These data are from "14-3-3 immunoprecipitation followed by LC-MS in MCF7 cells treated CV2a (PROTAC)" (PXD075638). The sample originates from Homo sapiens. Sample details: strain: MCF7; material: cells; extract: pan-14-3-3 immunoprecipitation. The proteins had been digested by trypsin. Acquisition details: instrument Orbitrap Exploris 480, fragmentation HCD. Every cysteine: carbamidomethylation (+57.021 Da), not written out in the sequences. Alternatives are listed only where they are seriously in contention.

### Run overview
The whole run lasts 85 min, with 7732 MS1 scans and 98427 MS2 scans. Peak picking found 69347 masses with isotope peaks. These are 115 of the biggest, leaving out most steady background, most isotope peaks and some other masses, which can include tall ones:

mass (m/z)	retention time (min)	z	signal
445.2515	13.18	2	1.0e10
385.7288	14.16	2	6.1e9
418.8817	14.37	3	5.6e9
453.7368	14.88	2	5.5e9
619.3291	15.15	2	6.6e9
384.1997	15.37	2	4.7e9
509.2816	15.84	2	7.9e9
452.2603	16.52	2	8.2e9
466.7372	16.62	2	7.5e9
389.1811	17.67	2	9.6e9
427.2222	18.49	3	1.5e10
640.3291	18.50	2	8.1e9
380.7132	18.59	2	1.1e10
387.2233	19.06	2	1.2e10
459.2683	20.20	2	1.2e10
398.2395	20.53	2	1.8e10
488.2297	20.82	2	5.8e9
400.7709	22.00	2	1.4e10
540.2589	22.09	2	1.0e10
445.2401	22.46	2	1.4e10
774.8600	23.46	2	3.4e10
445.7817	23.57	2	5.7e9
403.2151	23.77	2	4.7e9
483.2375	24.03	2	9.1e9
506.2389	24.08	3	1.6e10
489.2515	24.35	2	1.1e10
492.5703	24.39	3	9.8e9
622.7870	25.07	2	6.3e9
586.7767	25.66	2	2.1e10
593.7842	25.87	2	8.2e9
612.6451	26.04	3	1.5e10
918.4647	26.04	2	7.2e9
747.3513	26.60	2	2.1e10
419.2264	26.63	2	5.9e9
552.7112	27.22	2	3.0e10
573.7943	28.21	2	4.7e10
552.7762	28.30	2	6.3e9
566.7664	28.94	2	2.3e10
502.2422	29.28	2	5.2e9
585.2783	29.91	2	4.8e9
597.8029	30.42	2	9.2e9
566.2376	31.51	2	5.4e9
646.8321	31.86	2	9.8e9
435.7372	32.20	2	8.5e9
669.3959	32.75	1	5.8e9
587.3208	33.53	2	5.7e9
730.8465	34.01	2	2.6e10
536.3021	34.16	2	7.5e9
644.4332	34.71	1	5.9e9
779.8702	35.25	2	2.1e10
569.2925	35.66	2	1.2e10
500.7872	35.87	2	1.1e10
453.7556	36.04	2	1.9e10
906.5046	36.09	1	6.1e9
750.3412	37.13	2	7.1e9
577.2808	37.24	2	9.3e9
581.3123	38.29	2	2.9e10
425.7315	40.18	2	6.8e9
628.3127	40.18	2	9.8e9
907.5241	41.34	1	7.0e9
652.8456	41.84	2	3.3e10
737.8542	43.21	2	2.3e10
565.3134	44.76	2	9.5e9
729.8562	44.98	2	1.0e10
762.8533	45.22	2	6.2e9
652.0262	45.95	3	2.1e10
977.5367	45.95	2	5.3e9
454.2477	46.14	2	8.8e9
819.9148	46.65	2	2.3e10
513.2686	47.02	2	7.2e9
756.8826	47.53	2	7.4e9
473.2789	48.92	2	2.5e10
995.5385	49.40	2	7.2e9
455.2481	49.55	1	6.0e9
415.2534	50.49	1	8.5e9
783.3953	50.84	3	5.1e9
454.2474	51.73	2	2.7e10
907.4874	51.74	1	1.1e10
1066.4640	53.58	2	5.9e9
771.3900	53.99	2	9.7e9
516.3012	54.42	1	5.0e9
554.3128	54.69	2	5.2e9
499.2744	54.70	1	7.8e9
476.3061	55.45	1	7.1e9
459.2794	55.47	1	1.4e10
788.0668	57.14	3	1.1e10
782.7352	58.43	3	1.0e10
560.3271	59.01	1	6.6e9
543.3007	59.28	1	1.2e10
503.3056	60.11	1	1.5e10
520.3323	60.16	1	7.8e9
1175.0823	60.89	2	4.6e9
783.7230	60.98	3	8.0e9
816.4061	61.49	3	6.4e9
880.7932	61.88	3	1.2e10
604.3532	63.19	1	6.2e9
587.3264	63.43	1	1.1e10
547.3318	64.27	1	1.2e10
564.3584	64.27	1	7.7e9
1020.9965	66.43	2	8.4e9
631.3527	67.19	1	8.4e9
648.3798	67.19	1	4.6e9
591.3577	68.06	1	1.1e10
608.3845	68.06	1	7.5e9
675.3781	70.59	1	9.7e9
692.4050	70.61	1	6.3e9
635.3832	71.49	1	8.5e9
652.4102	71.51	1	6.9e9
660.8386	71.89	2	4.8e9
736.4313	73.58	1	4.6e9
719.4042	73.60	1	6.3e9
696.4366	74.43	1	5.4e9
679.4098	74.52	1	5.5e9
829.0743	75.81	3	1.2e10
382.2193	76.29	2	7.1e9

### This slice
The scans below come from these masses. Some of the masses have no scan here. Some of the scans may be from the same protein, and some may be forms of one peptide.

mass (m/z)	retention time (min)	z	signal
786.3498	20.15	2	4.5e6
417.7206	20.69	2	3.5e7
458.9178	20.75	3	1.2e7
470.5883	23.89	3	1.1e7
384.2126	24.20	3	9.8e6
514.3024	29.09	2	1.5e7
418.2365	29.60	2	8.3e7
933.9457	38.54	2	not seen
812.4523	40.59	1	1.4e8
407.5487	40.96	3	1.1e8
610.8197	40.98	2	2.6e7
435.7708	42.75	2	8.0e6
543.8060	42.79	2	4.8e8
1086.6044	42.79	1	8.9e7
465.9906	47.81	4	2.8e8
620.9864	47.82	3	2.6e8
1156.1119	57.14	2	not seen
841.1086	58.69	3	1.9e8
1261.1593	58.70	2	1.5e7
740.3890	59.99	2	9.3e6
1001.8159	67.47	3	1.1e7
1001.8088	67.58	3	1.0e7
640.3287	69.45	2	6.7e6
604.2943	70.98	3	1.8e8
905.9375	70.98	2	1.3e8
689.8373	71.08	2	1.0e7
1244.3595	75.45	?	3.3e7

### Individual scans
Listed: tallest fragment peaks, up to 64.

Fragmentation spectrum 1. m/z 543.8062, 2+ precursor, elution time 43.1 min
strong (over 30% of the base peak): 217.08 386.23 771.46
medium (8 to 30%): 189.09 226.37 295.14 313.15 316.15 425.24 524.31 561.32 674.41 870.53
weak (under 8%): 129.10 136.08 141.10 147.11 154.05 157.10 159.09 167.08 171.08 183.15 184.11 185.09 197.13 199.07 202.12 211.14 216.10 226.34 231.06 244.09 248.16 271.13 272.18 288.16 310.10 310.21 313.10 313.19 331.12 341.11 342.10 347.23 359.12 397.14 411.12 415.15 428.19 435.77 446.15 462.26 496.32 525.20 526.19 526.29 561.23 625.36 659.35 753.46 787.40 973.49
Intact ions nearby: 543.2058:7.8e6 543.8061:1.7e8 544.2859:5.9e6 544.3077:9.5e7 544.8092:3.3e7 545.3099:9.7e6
Ions assigned: 217.08 [b2]; 771.46 [y7]; 386.23 [y7^2]; 189.09 [a2]; 425.24 [int PLVD]; 870.53 [y8]; 561.32 [y5]; 524.31 [int PLVDV]; 316.15 [b3]; 674.41 [y6]; 462.26 [y4]; 211.14 [int PL]; 183.15 [int PL-CO]; 347.23 [y3]; 310.21 [int VPL]; 625.36 [b6]; 248.16 [y2]; 435.77 [y8^2]; 147.11 [y1]; 753.46 [y7-H2O]; 129.10 [y1-H2O]; 199.07 [b2-H2O]; 288.16 [a3]; 197.13 [int VP]; 526.29 [b5]
Putative IDs: {"SEVPLVDVTK": "very high, 99%"}
Source protein: Unconventional myosin-Ib (MYO1B, O43795)

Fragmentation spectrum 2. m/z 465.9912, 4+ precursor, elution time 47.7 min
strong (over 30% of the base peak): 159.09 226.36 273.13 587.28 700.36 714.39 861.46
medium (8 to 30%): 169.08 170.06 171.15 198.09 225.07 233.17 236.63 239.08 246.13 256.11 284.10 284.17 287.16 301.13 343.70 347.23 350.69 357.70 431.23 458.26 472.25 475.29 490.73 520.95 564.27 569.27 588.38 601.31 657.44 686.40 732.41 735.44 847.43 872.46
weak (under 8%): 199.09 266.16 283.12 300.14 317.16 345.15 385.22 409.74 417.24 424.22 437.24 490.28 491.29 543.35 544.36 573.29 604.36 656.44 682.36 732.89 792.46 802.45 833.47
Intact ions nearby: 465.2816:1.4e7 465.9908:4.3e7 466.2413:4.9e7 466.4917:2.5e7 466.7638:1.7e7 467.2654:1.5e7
Ions assigned: 273.13 [a2]; 587.28 [y5]; 714.39 [int PSRPYL]; 159.09 [imm(W)]; 700.36 [y6]; 601.31 [int PSRPY]; 847.43 [y7]; 472.25 [y4]; 284.17 [y2]; 569.27 [y5-H2O]; 350.69 [y6^2]; 301.13 [b2]; 284.10 [b2-NH3]; 520.95 [y13^3]; 236.63 [y4^2]; 266.16 [y2-H2O]; 283.12 [b2-H2O]; 682.36 [y6-H2O]; 424.22 [y7^2]; 385.22 [y3]
Putative IDs: {"NWPSRPYLFLDSTHK": "very high, 99%"}
Source protein: Unconventional myosin-Ib (MYO1B, O43795)

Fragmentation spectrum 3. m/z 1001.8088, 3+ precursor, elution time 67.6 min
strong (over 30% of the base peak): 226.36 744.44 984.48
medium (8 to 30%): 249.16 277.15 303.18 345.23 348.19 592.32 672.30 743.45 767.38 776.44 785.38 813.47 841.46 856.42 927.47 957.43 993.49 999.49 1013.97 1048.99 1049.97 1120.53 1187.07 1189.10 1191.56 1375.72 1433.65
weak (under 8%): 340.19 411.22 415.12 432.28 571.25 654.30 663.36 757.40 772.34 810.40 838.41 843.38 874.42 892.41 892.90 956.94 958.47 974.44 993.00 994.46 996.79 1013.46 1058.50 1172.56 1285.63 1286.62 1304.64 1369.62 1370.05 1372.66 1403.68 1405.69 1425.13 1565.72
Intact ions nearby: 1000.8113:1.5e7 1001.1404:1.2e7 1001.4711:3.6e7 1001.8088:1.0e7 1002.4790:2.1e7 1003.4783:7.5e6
Ions assigned: 1191.56 [y11]; 1120.53 [y10]; 1286.62 [y12-H2O]; 874.42 [b7-NH3]; 1304.64 [y12]; 1565.72 [y14]; 1405.69 [y13]
Putative IDs: {"ETN(deam)LRYLALESM(ox)CTLASSEFSHEAVK": "low, 50%", "ETNLRYLALESM(ox)CTLASSEFSHEAVK with an M+1 precursor": "very low, 5%", "none of these": "low, 45%"}
The extra dalton could be deamidation or an isotope peak.
Source protein: AP-2 complex subunit alpha-1 (AP2A1, O95782) (or a close relative), if the peptide is right

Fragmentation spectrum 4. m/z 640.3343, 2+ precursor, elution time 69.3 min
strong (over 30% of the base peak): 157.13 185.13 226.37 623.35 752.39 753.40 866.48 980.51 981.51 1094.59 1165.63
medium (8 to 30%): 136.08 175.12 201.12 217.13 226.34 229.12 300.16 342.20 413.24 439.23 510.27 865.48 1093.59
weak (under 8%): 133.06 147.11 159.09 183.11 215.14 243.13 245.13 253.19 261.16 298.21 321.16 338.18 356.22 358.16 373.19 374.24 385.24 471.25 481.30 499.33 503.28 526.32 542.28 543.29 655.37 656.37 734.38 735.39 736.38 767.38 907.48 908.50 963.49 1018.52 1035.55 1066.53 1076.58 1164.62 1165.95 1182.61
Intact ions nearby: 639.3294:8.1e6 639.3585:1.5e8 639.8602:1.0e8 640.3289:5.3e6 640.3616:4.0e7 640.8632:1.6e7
Ions assigned: 136.08 [imm(Y)]; 217.13 [a2]; 907.48 [y8]; 245.13 [b2]; 261.16 [y2]; 1035.55 [y9]; 1018.52 [y9-NH3]; 1182.61 [y10]; 373.19 [b3]; 374.24 [y3]; 147.11 [y1]; 503.28 [y4]
Putative IDs: {"PFQGAYLEINK": "low, 60%", "none of these": "low, 40%"}
Source protein: Unconventional myosin-Ib (MYO1B, O43795), if the peptide is right

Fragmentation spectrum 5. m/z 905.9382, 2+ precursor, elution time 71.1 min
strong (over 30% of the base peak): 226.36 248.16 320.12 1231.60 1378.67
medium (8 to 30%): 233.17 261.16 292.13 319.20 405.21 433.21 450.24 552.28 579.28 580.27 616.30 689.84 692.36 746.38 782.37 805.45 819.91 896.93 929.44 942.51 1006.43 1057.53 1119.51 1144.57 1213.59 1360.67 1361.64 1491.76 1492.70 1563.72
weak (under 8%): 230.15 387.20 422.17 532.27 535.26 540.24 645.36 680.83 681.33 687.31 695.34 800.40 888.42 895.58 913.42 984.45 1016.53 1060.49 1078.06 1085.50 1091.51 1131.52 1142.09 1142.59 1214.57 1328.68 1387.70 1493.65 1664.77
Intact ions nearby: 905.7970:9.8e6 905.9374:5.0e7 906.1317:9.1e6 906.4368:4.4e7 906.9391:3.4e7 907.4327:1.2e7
Ions assigned: 320.12 [b3]; 1231.60 [y11]; 1378.67 [y12]; 248.16 [y2]; 433.21 [b4]; 1144.57 [y10]; 689.84 [y12^2]; 1361.64 [b12]; 942.51 [y8]; 579.28 [y5]; 319.20 [y3]; 819.91 [y14^2]; 450.24 [y4]; 692.36 [y6]; 1119.51 [b10]; 405.21 [a4]; 746.38 [y13^2]; 580.27 [b5]; 1057.53 [y9]; 1563.72 [b14]; 805.45 [y7]; 616.30 [y11^2]; 233.17 [int FL-CO]; 1006.43 [b9]; 896.93 [prec-H2O^2]; 1491.76 [y13]; 292.13 [a3]; 261.16 [int FL]; 1213.59 [y11-H2O]; 782.37 [b14^2]; 1360.67 [y12-H2O]; 552.28 [a5]; 230.15 [y2-H2O]; 1091.51 [a10]; 681.33 [b12^2]; 1664.77 [b15]; 680.83 [y12-H2O^2]
Putative IDs: {"GDFLFSSDHLIEMATK": "very high, 99%"}
Source protein: Unconventional myosin-Ib (MYO1B, O43795)

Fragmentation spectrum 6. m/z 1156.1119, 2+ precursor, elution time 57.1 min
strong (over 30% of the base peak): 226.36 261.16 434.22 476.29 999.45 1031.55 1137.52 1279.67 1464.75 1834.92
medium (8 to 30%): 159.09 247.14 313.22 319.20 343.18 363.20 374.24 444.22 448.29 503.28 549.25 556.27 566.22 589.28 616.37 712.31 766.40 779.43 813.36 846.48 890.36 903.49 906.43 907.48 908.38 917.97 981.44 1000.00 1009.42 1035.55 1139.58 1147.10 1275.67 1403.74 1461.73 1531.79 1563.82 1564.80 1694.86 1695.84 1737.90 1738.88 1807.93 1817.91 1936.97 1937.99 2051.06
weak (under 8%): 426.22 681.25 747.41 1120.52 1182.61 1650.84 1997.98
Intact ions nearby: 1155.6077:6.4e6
Ions assigned: 1834.92 [y17]; 476.29 [b4]; 1279.67 [y11]; 1031.55 [b10]; 1464.75 [y13]; 261.16 [y2]; 846.48 [b8]; 907.48 [y8]; 448.29 [a4]; 374.24 [y3]; 503.28 [y4]; 917.97 [y17^2]; 1937.99 [b18+i]; 616.37 [y5]; 779.43 [y6]; 1147.10 [prec-NH3^2]; 556.27 [int PSSVGQ]; 1531.79 [b15]; 1403.74 [b13]; 1936.97 [b18]; 1807.93 [b17]; 313.22 [b3]; 1694.86 [b16]; 1817.91 [y17-NH3]; 1737.90 [y16]; 766.40 [b15^2]; 1275.67 [b12]; 1563.82 [y14]; 903.49 [b9]; 1035.55 [y9]; 1997.98 [y18]; 1650.84 [y15]; 747.41 [b7]; 1182.61 [y10]
Putative IDs: {"KALYPSSVGQPFQGAYLEINK with an M+1 precursor": "very high, 99%"}
Source protein: Unconventional myosin-Ib (MYO1B, O43795)

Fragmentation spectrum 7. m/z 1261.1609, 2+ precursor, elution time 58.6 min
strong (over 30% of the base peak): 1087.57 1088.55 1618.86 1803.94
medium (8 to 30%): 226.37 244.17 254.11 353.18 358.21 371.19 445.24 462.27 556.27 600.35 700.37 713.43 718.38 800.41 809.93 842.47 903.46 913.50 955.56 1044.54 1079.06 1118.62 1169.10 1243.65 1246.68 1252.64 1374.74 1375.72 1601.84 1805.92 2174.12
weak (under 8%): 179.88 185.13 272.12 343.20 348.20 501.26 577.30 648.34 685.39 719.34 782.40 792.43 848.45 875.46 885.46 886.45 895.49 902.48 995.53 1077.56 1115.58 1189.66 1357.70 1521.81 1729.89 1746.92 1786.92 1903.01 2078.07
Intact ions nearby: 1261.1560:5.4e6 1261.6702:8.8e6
Ions assigned: 1618.86 [y14]; 1087.57 [y20^2]; 1803.94 [y16]; 556.27 [int PSSVGQ]; 1246.68 [y11]; 903.46 [b9]; 1169.10 [y21^2]; 244.17 [y2]; 600.35 [y5]; 358.21 [y3]; 713.43 [y6]; 1079.06 [y20-NH3^2]; 842.47 [y7]; 1252.64 [prec-NH3^2]; 2174.12 [y20]; 1118.62 [y9]; 445.24 [b4]; 700.37 [b7-H2O]; 718.38 [b7]; 955.56 [y8]; 1601.84 [y14-NH3]; 254.11 [int PSS-H2O]; 1374.74 [y12]; 371.19 [int PSSV]; 809.93 [y14^2]; 902.48 [y16^2]; 1903.01 [y17]; 185.13 [b2]; 1357.70 [y12-NH3]; 1729.89 [y15-NH3]; 995.53 [y18^2]; 272.12 [int PSS]; 1189.66 [y10]; 1746.92 [y15]; 1786.92 [y16-NH3]; 1521.81 [y13]; 875.46 [a9]
Putative IDs: {"ALYPSSVGQPFQGAYLEINKNPK": "very high, 99%"}
Source protein: Unconventional myosin-Ib (MYO1B, O43795)

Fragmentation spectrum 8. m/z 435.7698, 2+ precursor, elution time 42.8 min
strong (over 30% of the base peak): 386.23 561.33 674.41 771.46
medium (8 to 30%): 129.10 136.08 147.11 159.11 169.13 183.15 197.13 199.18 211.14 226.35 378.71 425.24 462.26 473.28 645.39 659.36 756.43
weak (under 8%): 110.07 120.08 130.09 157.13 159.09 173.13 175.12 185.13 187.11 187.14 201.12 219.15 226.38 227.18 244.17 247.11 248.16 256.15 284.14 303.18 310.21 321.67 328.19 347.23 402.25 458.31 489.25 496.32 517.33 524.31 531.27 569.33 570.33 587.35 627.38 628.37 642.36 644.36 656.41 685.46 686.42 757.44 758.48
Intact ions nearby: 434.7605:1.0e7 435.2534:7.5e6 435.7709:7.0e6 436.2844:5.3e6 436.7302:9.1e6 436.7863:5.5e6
Relative to scan 1, the neutral mass is about 216.07 Da lighter. The peaks in common include scan 1's y1, y2, y3, y4, y5, y6, y7 and y7^2. Moved by the same mass: scan 1's b5 to 310.21 (b3 here).
Ions assigned: 386.23 [y7^2]; 674.41 [y6]; 561.33 [y5]; 771.46 [y7]; 183.15 [int PL-CO]; 211.14 [int PL]; 147.11 [y1]; 169.13 [a2]; 425.24 [int PLVD]; 129.10 [y1-H2O]; 197.13 [b2]; 462.26 [y4]; 248.16 [y2]; 347.23 [y3]; 201.12 [int VT]; 130.09 [y1-NH3]; 524.31 [b5]; 310.21 [b3]; 328.19 [int LVD]; 173.13 [int VT-CO]; 496.32 [a5]
Putative IDs: {"VPLVDVTK": "very high, 99%"}
Source protein: Unconventional myosin-Ib (MYO1B, O43795)

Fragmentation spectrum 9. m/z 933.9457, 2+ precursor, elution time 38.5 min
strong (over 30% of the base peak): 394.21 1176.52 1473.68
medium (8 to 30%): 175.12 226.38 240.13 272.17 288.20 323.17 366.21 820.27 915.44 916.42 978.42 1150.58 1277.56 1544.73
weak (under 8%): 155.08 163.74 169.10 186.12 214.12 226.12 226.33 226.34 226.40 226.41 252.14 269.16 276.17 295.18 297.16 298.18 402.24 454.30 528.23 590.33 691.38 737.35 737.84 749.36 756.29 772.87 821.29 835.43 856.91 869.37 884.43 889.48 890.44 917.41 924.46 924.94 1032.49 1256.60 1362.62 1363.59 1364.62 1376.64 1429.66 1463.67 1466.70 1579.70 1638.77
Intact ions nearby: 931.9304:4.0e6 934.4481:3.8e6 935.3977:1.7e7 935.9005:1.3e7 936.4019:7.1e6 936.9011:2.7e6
Ions assigned: 1473.68 [y13]; 394.21 [b5]; 1176.52 [y10]; 366.21 [a5]; 323.17 [b4]; 1277.56 [y11]; 288.20 [y2]; 1544.73 [y14]; 978.42 [y8]; 175.12 [y1]; 240.13 [int PAA]; 691.38 [b8]; 924.94 [prec-H2O^2]; 590.33 [b7]; 297.16 [int GPAA]; 889.48 [b10]; 226.12 [int GPA]; 155.08 [b2]; 295.18 [a4]; 856.91 [y16^2]; 737.35 [y13^2]; 252.14 [b3]; 1376.64 [y12]; 1579.70 [b16]; 298.18 [int PVT]; 772.87 [y14^2]; 169.10 [int PA]
Putative IDs: {"PGPAAPVTPTPGCCTDLR": "very high, 99%"}
Source protein: Ras association domain-containing protein 7 (RASSF7, Q02833)

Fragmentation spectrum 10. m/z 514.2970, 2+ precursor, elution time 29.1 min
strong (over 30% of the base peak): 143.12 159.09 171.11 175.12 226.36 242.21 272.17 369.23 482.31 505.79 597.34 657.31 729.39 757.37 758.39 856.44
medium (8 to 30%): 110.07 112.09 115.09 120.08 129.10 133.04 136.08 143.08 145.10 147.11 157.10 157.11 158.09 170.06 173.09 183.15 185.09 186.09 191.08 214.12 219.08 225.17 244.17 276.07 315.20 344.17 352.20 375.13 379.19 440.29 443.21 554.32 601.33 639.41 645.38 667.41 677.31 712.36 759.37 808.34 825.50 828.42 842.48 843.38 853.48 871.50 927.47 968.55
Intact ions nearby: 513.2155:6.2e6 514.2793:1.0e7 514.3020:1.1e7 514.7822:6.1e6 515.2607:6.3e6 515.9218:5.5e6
Ions assigned: 175.12 [y1]; 505.79 [prec-NH3^2]; 159.09 [imm(W)]; 667.41 [b5]; 871.50 [y6]; 853.48 [b6]; 120.08 [imm(F)]; 110.07 [imm(H)]; 554.32 [b4]; 825.50 [a6]; 639.41 [a5]; 158.09 [y1-NH3]; 112.09 [imm(R-NH3)]; 344.17 [y2-NH3]; 157.11 [y1-H2O]
Putative IDs: {"RIFHLWR": "high, 90%"}
Source protein: Unconventional myosin-Ib (MYO1B, O43795)

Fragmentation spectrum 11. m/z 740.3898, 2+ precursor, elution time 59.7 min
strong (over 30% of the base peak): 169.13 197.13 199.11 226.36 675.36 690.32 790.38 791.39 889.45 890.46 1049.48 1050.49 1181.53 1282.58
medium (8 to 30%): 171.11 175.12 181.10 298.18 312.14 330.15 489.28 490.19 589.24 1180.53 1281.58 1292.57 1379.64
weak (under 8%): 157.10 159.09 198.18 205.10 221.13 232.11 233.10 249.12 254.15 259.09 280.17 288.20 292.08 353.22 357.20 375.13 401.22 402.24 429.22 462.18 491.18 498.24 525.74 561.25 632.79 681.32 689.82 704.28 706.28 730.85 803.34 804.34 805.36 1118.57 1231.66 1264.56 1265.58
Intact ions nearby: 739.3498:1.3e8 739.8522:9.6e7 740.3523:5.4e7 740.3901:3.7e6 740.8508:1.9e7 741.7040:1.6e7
Ions assigned: -
Putative IDs: no reliable match
A peptide near this m/z would explain some peaks: VPTMCVDWSNIR, charge 2, m/z 739.35; its peaks: 175.12 [y1]; 197.13 [b2]; 288.20 [y2]; 298.18 [b3]; 402.24 [y3]; 429.22 [b4]; 489.28 [y4]; 589.24 [b5]; 675.36 [y5]; 790.38 [y6]; 803.34 [b7]; 889.45 [y7]; 1049.48 [y8]; 1180.53 [y9]; 1281.58 [y10]

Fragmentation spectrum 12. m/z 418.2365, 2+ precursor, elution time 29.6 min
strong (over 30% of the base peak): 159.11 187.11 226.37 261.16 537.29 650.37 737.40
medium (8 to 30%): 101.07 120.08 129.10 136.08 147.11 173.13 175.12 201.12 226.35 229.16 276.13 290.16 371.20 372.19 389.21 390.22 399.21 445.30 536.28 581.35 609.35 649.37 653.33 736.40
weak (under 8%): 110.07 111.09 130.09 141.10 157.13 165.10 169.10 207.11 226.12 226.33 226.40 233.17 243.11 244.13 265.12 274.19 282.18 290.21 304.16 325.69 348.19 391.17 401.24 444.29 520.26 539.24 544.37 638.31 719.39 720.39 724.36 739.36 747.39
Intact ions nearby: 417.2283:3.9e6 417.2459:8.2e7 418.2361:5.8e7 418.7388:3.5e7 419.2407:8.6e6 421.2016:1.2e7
Ions assigned: 159.11 [a2]; 261.16 [y2]; 187.11 [b2]; 120.08 [imm(F)]; 536.28 [y4]; 129.10 [y1-H2O]; 372.19 [y3-NH3]; 736.40 [y6]; 389.21 [y3]; 649.37 [y5]; 371.20 [y3-H2O]; 101.07 [imm(Q)]; 147.11 [y1]; 282.18 [b3-H2O]; 130.09 [y1-NH3]; 169.10 [b2-H2O]; 244.13 [y2-NH3]; 348.19 [int SLF]
Putative IDs: {"VSLFQNK": "low, 40%", "VSLFNQK": "very low, 35%", "none of these": "very low, 25%"}
The order of two neighbouring residues is in doubt.

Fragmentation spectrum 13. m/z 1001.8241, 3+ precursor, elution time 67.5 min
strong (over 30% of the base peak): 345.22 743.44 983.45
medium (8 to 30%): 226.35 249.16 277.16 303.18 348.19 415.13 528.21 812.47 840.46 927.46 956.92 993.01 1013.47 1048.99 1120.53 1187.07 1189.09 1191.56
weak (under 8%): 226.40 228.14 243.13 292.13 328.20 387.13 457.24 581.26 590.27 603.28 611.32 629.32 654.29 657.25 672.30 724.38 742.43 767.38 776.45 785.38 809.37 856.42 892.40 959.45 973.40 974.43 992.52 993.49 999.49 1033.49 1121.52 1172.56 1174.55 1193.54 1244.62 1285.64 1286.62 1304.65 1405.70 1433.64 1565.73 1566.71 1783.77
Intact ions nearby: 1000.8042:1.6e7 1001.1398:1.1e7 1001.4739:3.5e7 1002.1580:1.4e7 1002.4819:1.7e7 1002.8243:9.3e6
Ions assigned: 1191.56 [y11]; 1120.53 [y10]; 1565.73 [y14]; 1033.49 [y9]; 1304.65 [y12]; 1405.70 [y13]; 1286.62 [y12-H2O]; 1174.55 [y11-NH3]
Putative IDs: {"ETNLRYLALESM(ox)CTLASSEFSHEAVK with an M+1 precursor": "low, 55%", "none of these": "low, 45%"}
Source protein: AP-2 complex subunit alpha-1 (AP2A1, O95782) (or a close relative), if the peptide is right

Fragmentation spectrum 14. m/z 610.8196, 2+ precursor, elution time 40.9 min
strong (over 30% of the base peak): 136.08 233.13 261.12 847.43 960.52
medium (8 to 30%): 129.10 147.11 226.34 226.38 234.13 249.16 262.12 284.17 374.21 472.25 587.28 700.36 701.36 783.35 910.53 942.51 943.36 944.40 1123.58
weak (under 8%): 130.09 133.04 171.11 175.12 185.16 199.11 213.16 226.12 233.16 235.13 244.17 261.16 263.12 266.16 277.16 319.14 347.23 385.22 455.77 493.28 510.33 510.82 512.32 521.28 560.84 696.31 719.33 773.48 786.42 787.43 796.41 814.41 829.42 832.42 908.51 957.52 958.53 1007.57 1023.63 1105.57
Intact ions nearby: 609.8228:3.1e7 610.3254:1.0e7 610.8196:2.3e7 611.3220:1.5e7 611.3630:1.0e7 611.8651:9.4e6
Compared with scan 2, the neutral mass is about 640.31 Da lighter. Shared peaks include that scan's y2, y3, y4, y5, y6 and y7.
Ions assigned: 233.13 [a2]; 261.12 [b2]; 960.52 [y8]; 847.43 [y7]; 136.08 [imm(Y)]; 1123.58 [y9]; 700.36 [y6]; 374.21 [b3]; 249.16 [int YL-CO]; 284.17 [y2]; 587.28 [y5]; 147.11 [y1]; 472.25 [y4]; 129.10 [y1-H2O]; 942.51 [y8-H2O]; 829.42 [y7-H2O]; 277.16 [int YL]; 130.09 [y1-NH3]; 521.28 [b4]; 266.16 [y2-H2O]; 493.28 [a4]; 385.22 [y3]; 1105.57 [y9-H2O]
Putative IDs: {"PYLFLDSTHK": "very high, 99%"}
Source protein: Unconventional myosin-Ib (MYO1B, O43795)

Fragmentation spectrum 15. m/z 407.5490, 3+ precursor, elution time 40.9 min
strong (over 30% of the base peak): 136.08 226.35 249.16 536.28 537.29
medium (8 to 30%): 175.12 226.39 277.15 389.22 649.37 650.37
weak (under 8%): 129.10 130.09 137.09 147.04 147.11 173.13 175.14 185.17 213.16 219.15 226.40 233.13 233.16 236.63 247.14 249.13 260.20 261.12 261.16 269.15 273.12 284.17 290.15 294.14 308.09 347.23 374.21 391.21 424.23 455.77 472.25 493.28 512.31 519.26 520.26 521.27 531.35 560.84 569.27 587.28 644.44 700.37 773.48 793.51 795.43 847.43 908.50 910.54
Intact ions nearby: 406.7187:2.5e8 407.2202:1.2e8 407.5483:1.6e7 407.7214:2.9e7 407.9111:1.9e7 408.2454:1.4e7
Same neutral mass as scan 14, at another charge and at about the same time. Recurring here: scan 14's b3, b4, y1, y2, y4, y5, y6 and y7.
Ions assigned: 136.08 [imm(Y)]; 374.21 [b3]; 261.12 [b2]; 587.28 [y5]; 147.11 [y1]; 521.27 [b4]; 233.13 [a2]; 472.25 [y4]; 130.09 [y1-NH3]; 129.10 [y1-H2O]; 284.17 [y2]; 847.43 [y7]; 493.28 [a4]; 700.37 [y6]; 236.63 [y4^2]; 294.14 [y5^2]; 569.27 [y5-H2O]; 424.23 [y7^2]
Putative IDs: {"PYLFLDSTHK": "high, 90%"}
Source protein: Unconventional myosin-Ib (MYO1B, O43795)

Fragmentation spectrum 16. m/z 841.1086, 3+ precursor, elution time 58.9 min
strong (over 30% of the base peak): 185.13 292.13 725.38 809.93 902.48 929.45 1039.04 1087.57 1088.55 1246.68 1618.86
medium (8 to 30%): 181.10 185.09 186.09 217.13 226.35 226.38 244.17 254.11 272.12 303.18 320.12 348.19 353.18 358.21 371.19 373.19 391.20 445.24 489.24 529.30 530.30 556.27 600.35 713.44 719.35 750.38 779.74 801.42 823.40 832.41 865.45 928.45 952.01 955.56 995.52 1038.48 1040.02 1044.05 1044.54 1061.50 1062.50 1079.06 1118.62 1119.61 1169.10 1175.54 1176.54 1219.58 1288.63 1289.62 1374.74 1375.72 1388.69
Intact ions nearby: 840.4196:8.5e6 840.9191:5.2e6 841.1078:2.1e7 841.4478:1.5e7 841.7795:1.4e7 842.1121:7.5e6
Same neutral mass as scan 7, at another charge and at about the same time. Recurring here: that scan's y11, y12, y14, y14^2, y16^2, y18^2, y20^2 and y21^2.
Ions assigned: 1087.57 [y20^2]; 809.93 [y14^2]; 902.48 [y16^2]; 1618.86 [y14]; 725.38 [y20^3]; 185.13 [b2]; 292.13 [int GAY]; 1246.68 [y11]; 1039.04 [y19^2]; 556.27 [int PSSVGQ]; 995.52 [y18^2]; 244.17 [y2]; 1118.62 [y9]; 955.56 [y8]; 779.74 [y21^3]; 185.09 [int PS]; 254.11 [int PSS-H2O]; 952.01 [y17^2]; 348.19 [b3]; 1079.06 [y20-NH3^2]; 713.44 [y6]; 373.19 [int QPF]; 358.21 [y3]; 600.35 [y5]; 1374.74 [y12]; 1169.10 [y21^2]; 272.12 [int PSS]; 445.24 [b4]; 865.45 [y15-NH3^2]; 371.19 [int PSSV]; 801.42 [y14-NH3^2]; 186.09 [int GQ]
Putative IDs: {"ALYPSSVGQPFQGAYLEINKNPK": "very high, 99%"}
Source protein: Unconventional myosin-Ib (MYO1B, O43795)

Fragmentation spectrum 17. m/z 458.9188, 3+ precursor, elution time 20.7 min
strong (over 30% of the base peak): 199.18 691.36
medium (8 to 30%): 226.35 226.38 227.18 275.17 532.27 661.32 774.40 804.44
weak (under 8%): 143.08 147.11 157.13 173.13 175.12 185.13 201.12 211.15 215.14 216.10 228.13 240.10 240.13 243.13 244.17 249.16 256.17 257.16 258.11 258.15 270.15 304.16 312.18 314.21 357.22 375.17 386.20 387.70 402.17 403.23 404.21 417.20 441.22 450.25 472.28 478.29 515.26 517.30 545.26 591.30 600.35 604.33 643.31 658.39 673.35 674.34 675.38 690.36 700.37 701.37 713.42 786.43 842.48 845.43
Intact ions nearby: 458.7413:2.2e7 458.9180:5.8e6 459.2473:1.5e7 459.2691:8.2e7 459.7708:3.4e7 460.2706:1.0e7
Compared with scan 7, this peptide measures about 1146.57 Da lighter. Recurring here: that scan's y2, y5 and y7.
Ions assigned: 147.11 [y1]; 478.29 [y8^2]; 842.48 [y7]; 600.35 [y5]; 244.17 [y2]; 240.10 [b3-NH3]; 357.22 [y6^2]
Putative IDs: {"QGAYLEINKNPK": "high, 85%", "none of these": "very low, 15%"}
Source protein: Unconventional myosin-Ib (MYO1B, O43795)

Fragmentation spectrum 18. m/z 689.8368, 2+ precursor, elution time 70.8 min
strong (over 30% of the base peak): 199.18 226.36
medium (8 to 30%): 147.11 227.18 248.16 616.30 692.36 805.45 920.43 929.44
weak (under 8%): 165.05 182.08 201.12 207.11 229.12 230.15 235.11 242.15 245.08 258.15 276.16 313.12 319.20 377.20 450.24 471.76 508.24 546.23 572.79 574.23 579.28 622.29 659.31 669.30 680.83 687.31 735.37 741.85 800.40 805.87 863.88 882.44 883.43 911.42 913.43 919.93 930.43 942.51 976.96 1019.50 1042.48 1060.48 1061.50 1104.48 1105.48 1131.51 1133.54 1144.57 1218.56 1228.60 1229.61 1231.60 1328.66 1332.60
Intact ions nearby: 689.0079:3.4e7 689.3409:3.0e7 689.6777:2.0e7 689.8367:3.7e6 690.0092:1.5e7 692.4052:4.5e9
Compared with scan 5, this peptide measures about 432.20 Da lighter. Recurring here: that scan's y4, y5, y6, y7, y8, y10, y11 and y11^2. Moved by the same mass: scan 5's b9 to 574.23 (b5 here), b10 to 687.31 (b6 here), b12 to 929.44 (b8 here), b14 to 1131.51 (b10 here).
Ions assigned: 147.11 [y1]; 248.16 [y2]; 692.36 [y6]; 805.45 [y7]; 929.44 [b8]; 616.30 [y11^2]; 687.31 [b6]; 1060.48 [b9]; 572.79 [y10^2]; 1131.51 [b10]; 942.51 [y8]; 659.31 [a6]; 546.23 [a5]; 579.28 [y5]; 574.23 [b5]; 471.76 [y8^2]; 680.83 [prec-H2O^2]; 207.11 [a2]; 800.40 [b7]; 319.20 [y3]; 450.24 [y4]; 235.11 [b2]; 911.42 [b8-H2O]; 1144.57 [y10]; 1231.60 [y11]; 230.15 [y2-H2O]; 669.30 [b6-H2O]
Putative IDs: {"FSSDHLIEMATK": "very high, 99%"}
Source protein: Unconventional myosin-Ib (MYO1B, O43795)

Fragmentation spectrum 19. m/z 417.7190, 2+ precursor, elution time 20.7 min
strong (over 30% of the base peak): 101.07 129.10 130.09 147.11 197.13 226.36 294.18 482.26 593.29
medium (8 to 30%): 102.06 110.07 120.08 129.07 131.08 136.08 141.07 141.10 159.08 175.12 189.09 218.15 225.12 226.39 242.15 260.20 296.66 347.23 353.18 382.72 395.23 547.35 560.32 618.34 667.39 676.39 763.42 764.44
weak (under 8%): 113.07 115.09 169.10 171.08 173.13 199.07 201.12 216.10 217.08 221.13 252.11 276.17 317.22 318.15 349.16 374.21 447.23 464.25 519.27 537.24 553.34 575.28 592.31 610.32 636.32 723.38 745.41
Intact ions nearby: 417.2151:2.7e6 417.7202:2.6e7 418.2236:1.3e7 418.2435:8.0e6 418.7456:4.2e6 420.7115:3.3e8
Ions assigned: -
Putative IDs: unknown

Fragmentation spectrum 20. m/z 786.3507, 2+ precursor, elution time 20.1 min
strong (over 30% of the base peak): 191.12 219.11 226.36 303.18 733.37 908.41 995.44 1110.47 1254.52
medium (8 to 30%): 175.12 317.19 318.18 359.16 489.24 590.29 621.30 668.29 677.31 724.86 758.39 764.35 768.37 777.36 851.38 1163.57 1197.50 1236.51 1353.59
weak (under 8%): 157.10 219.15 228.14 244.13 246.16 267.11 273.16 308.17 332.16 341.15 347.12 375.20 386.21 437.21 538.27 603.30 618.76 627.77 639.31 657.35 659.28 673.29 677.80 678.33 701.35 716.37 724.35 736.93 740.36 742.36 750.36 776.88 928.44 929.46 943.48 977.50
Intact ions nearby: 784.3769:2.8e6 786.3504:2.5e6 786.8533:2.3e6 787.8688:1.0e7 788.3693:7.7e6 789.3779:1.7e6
Ions assigned: 1254.52 [y14]; 219.11 [b2]; 191.12 [a2]; 995.44 [y11]; 908.41 [y10]; 1110.47 [y12]; 1197.50 [y13]; 764.35 [y8]; 1353.59 [y15]; 851.38 [y9]; 489.24 [y5]; 317.19 [y3]; 175.12 [y1]; 1236.51 [y14-H2O]; 359.16 [int VGSD]; 318.18 [b3]; 668.29 [y15-H2O^2]; 590.29 [y6]; 618.76 [y14-H2O^2]; 244.13 [int VGS]; 375.20 [b4]; 157.10 [int VG]; 627.77 [y14^2]; 347.12 [int GSDS]; 246.16 [y2]
Putative IDs: {"AFVGSDSGSSSTGDAAR": "very high, 99%"}
Source protein: Rho guanine nucleotide exchange factor TIAM1 (TIAM1, Q13009)

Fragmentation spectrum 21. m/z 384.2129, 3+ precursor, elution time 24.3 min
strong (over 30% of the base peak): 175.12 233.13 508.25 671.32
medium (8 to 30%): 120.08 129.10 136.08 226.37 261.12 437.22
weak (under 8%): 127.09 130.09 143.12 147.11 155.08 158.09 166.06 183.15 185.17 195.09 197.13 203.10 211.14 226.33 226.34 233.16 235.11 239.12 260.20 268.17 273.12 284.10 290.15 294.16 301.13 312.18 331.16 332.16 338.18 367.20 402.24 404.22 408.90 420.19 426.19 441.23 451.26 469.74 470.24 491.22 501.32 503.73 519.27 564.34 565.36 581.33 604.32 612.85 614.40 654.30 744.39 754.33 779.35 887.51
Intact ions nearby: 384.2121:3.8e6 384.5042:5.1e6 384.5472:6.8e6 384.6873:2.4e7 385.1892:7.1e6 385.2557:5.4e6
Ions assigned: 136.08 [imm(Y)]; 437.22 [b8-H2O^2]; 129.10 [y1-H2O]; 147.11 [y1]; 130.09 [y1-NH3]; 185.17 [a2]; 744.39 [y6]; 469.74 [y8^2]; 441.23 [y7^2]; 519.27 [y9^2]; 260.20 [y2]; 581.33 [y5]
Putative IDs: {"IVGHYASYIK": "high, 90%"}
Source protein: DENN domain-containing protein 2D (DENND2D, Q9H6A0)

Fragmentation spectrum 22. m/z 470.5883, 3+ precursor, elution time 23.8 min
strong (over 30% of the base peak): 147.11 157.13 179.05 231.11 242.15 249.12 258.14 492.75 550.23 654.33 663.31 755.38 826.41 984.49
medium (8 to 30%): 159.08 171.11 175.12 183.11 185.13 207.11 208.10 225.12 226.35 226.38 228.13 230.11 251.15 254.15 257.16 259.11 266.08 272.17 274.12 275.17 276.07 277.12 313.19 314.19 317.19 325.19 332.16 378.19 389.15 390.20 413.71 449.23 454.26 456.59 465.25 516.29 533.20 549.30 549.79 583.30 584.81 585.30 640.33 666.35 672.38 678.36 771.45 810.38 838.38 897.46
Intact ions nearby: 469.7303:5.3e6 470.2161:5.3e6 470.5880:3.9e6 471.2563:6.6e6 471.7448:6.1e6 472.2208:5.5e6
Ions assigned: 755.38 [y7]; 242.15 [b2]; 984.49 [y10]; 492.75 [y10^2]; 654.33 [y6]; 175.12 [y1]; 897.46 [y9]; 583.30 [y5]; 413.71 [y8^2]; 225.12 [b2-NH3]; 313.19 [b3]; 378.19 [y7^2]; 317.19 [y3]; 449.23 [y9^2]; 230.11 [int SAA]; 584.81 [y12^2]; 640.33 [y13-NH3^2]
Putative IDs: {"LQALSAATAEHAAR": "very high, 99%"}
Source protein: Ras association domain-containing protein 7 (RASSF7, Q02833)
Probable co-eluting peptide: EFLCDQK, charge 2, m/z 470.22; its peaks: 147.11 [y1]; 275.17 [y2]; 277.12 [b2]; 390.20 [y3]; 550.23 [y4]; 663.31 [y5]; 810.38 [y6]

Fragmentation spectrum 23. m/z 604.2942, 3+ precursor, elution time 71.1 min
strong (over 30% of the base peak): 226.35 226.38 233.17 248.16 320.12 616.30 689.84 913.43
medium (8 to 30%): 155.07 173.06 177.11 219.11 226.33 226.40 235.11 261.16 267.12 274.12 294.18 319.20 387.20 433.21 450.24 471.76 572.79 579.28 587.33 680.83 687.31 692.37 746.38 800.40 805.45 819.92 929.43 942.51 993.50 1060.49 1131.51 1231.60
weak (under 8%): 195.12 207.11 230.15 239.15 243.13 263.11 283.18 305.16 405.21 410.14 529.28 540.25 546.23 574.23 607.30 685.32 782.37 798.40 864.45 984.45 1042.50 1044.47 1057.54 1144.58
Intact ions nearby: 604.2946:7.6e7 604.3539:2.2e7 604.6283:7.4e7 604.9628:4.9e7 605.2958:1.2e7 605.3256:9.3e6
The same neutral mass as scan 5, at another charge and at about the same time. The peaks in common include that scan's y8, y9, y10, y11, y11^2, y12^2, y13^2 and y14^2.
Ions assigned: 689.84 [y12^2]; 320.12 [b3]; 233.17 [int FL-CO]; 616.30 [y11^2]; 248.16 [y2]; 692.37 [y6]; 746.38 [y13^2]; 805.45 [y7]; 261.16 [int FL]; 173.06 [b2]; 450.24 [y4]; 471.76 [y8^2]; 680.83 [y12-H2O^2]; 579.28 [y5]; 319.20 [y3]; 1231.60 [y11]; 235.11 [int FS]; 942.51 [y8]; 572.79 [y10^2]; 433.21 [b4]; 819.92 [y14^2]; 1057.54 [y9]; 207.11 [int FS-CO]; 1144.58 [y10]; 230.15 [y2-H2O]; 405.21 [a4]; 607.30 [y11-H2O^2]; 529.28 [y9^2]; 263.11 [int DF]
Putative IDs: {"GDFLFSSDHLIEMATK": "very high, 99%"}
Source protein: Unconventional myosin-Ib (MYO1B, O43795)
Probable co-eluting peptide: YMDIEFDFK, charge 2, m/z 604.27; its peaks: 294.18 [y2]; 410.14 [b3]; 685.32 [y5]; 798.40 [y6]; 913.43 [y7]; 1044.47 [y8]

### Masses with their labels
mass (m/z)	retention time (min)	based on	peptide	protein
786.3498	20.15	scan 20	AFVGSDSGSSSTGDAAR	TIAM1
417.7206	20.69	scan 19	unlabelled	-
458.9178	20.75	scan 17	QGAYLEINKNPK	MYO1B
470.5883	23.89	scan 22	LQALSAATAEHAAR	RASSF7
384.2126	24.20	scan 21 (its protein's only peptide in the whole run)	IVGHYASYIK	DENND2D (rests on one peptide)
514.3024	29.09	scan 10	RIFHLWR	MYO1B
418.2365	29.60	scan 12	VSLFQNK (only a guess)	-
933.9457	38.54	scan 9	PGPAAPVTPTPGCCTDLR	RASSF7
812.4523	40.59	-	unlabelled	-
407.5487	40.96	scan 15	PYLFLDSTHK	MYO1B
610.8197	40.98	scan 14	PYLFLDSTHK	MYO1B
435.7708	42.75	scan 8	VPLVDVTK	MYO1B
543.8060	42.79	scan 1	SEVPLVDVTK	MYO1B
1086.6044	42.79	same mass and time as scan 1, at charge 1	SEVPLVDVTK	MYO1B
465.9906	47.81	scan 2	NWPSRPYLFLDSTHK	MYO1B
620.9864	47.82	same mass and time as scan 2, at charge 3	NWPSRPYLFLDSTHK	MYO1B
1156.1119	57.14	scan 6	KALYPSSVGQPFQGAYLEINK with an M+1 precursor	MYO1B
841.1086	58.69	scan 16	ALYPSSVGQPFQGAYLEINKNPK	MYO1B
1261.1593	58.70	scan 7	ALYPSSVGQPFQGAYLEINKNPK	MYO1B
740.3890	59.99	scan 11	unlabelled	-
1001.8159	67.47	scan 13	ETNLRYLALESM(ox)CTLASSEFSHEAVK with an M+1 precursor (uncertain)	AP2A1 (or a close relative), if the peptide is right
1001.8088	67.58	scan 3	ETN(deam)LRYLALESM(ox)CTLASSEFSHEAVK (uncertain)	AP2A1 (or a close relative), if the peptide is right
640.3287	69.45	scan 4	PFQGAYLEINK (uncertain)	MYO1B, if the peptide is right
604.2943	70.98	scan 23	GDFLFSSDHLIEMATK	MYO1B
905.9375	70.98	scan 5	GDFLFSSDHLIEMATK	MYO1B
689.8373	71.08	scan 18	FSSDHLIEMATK	MYO1B
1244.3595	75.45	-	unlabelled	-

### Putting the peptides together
- Scans 1, 2, 5, 6, 7, 8, 10, 14, 15, 16, 17, 18 and 23: 10 peptides of Unconventional myosin-Ib (MYO1B, O43795). These scans cover residues 898-912, 916-922, 952-975, 1027-1036 and 1061-1076 of its 1136 residues. Scan 4 may belong here too.
- Scans 9 and 22: 2 peptides of Ras association domain-containing protein 7 (RASSF7, Q02833). These scans cover residues 139-156 and 193-206 of its 373 residues.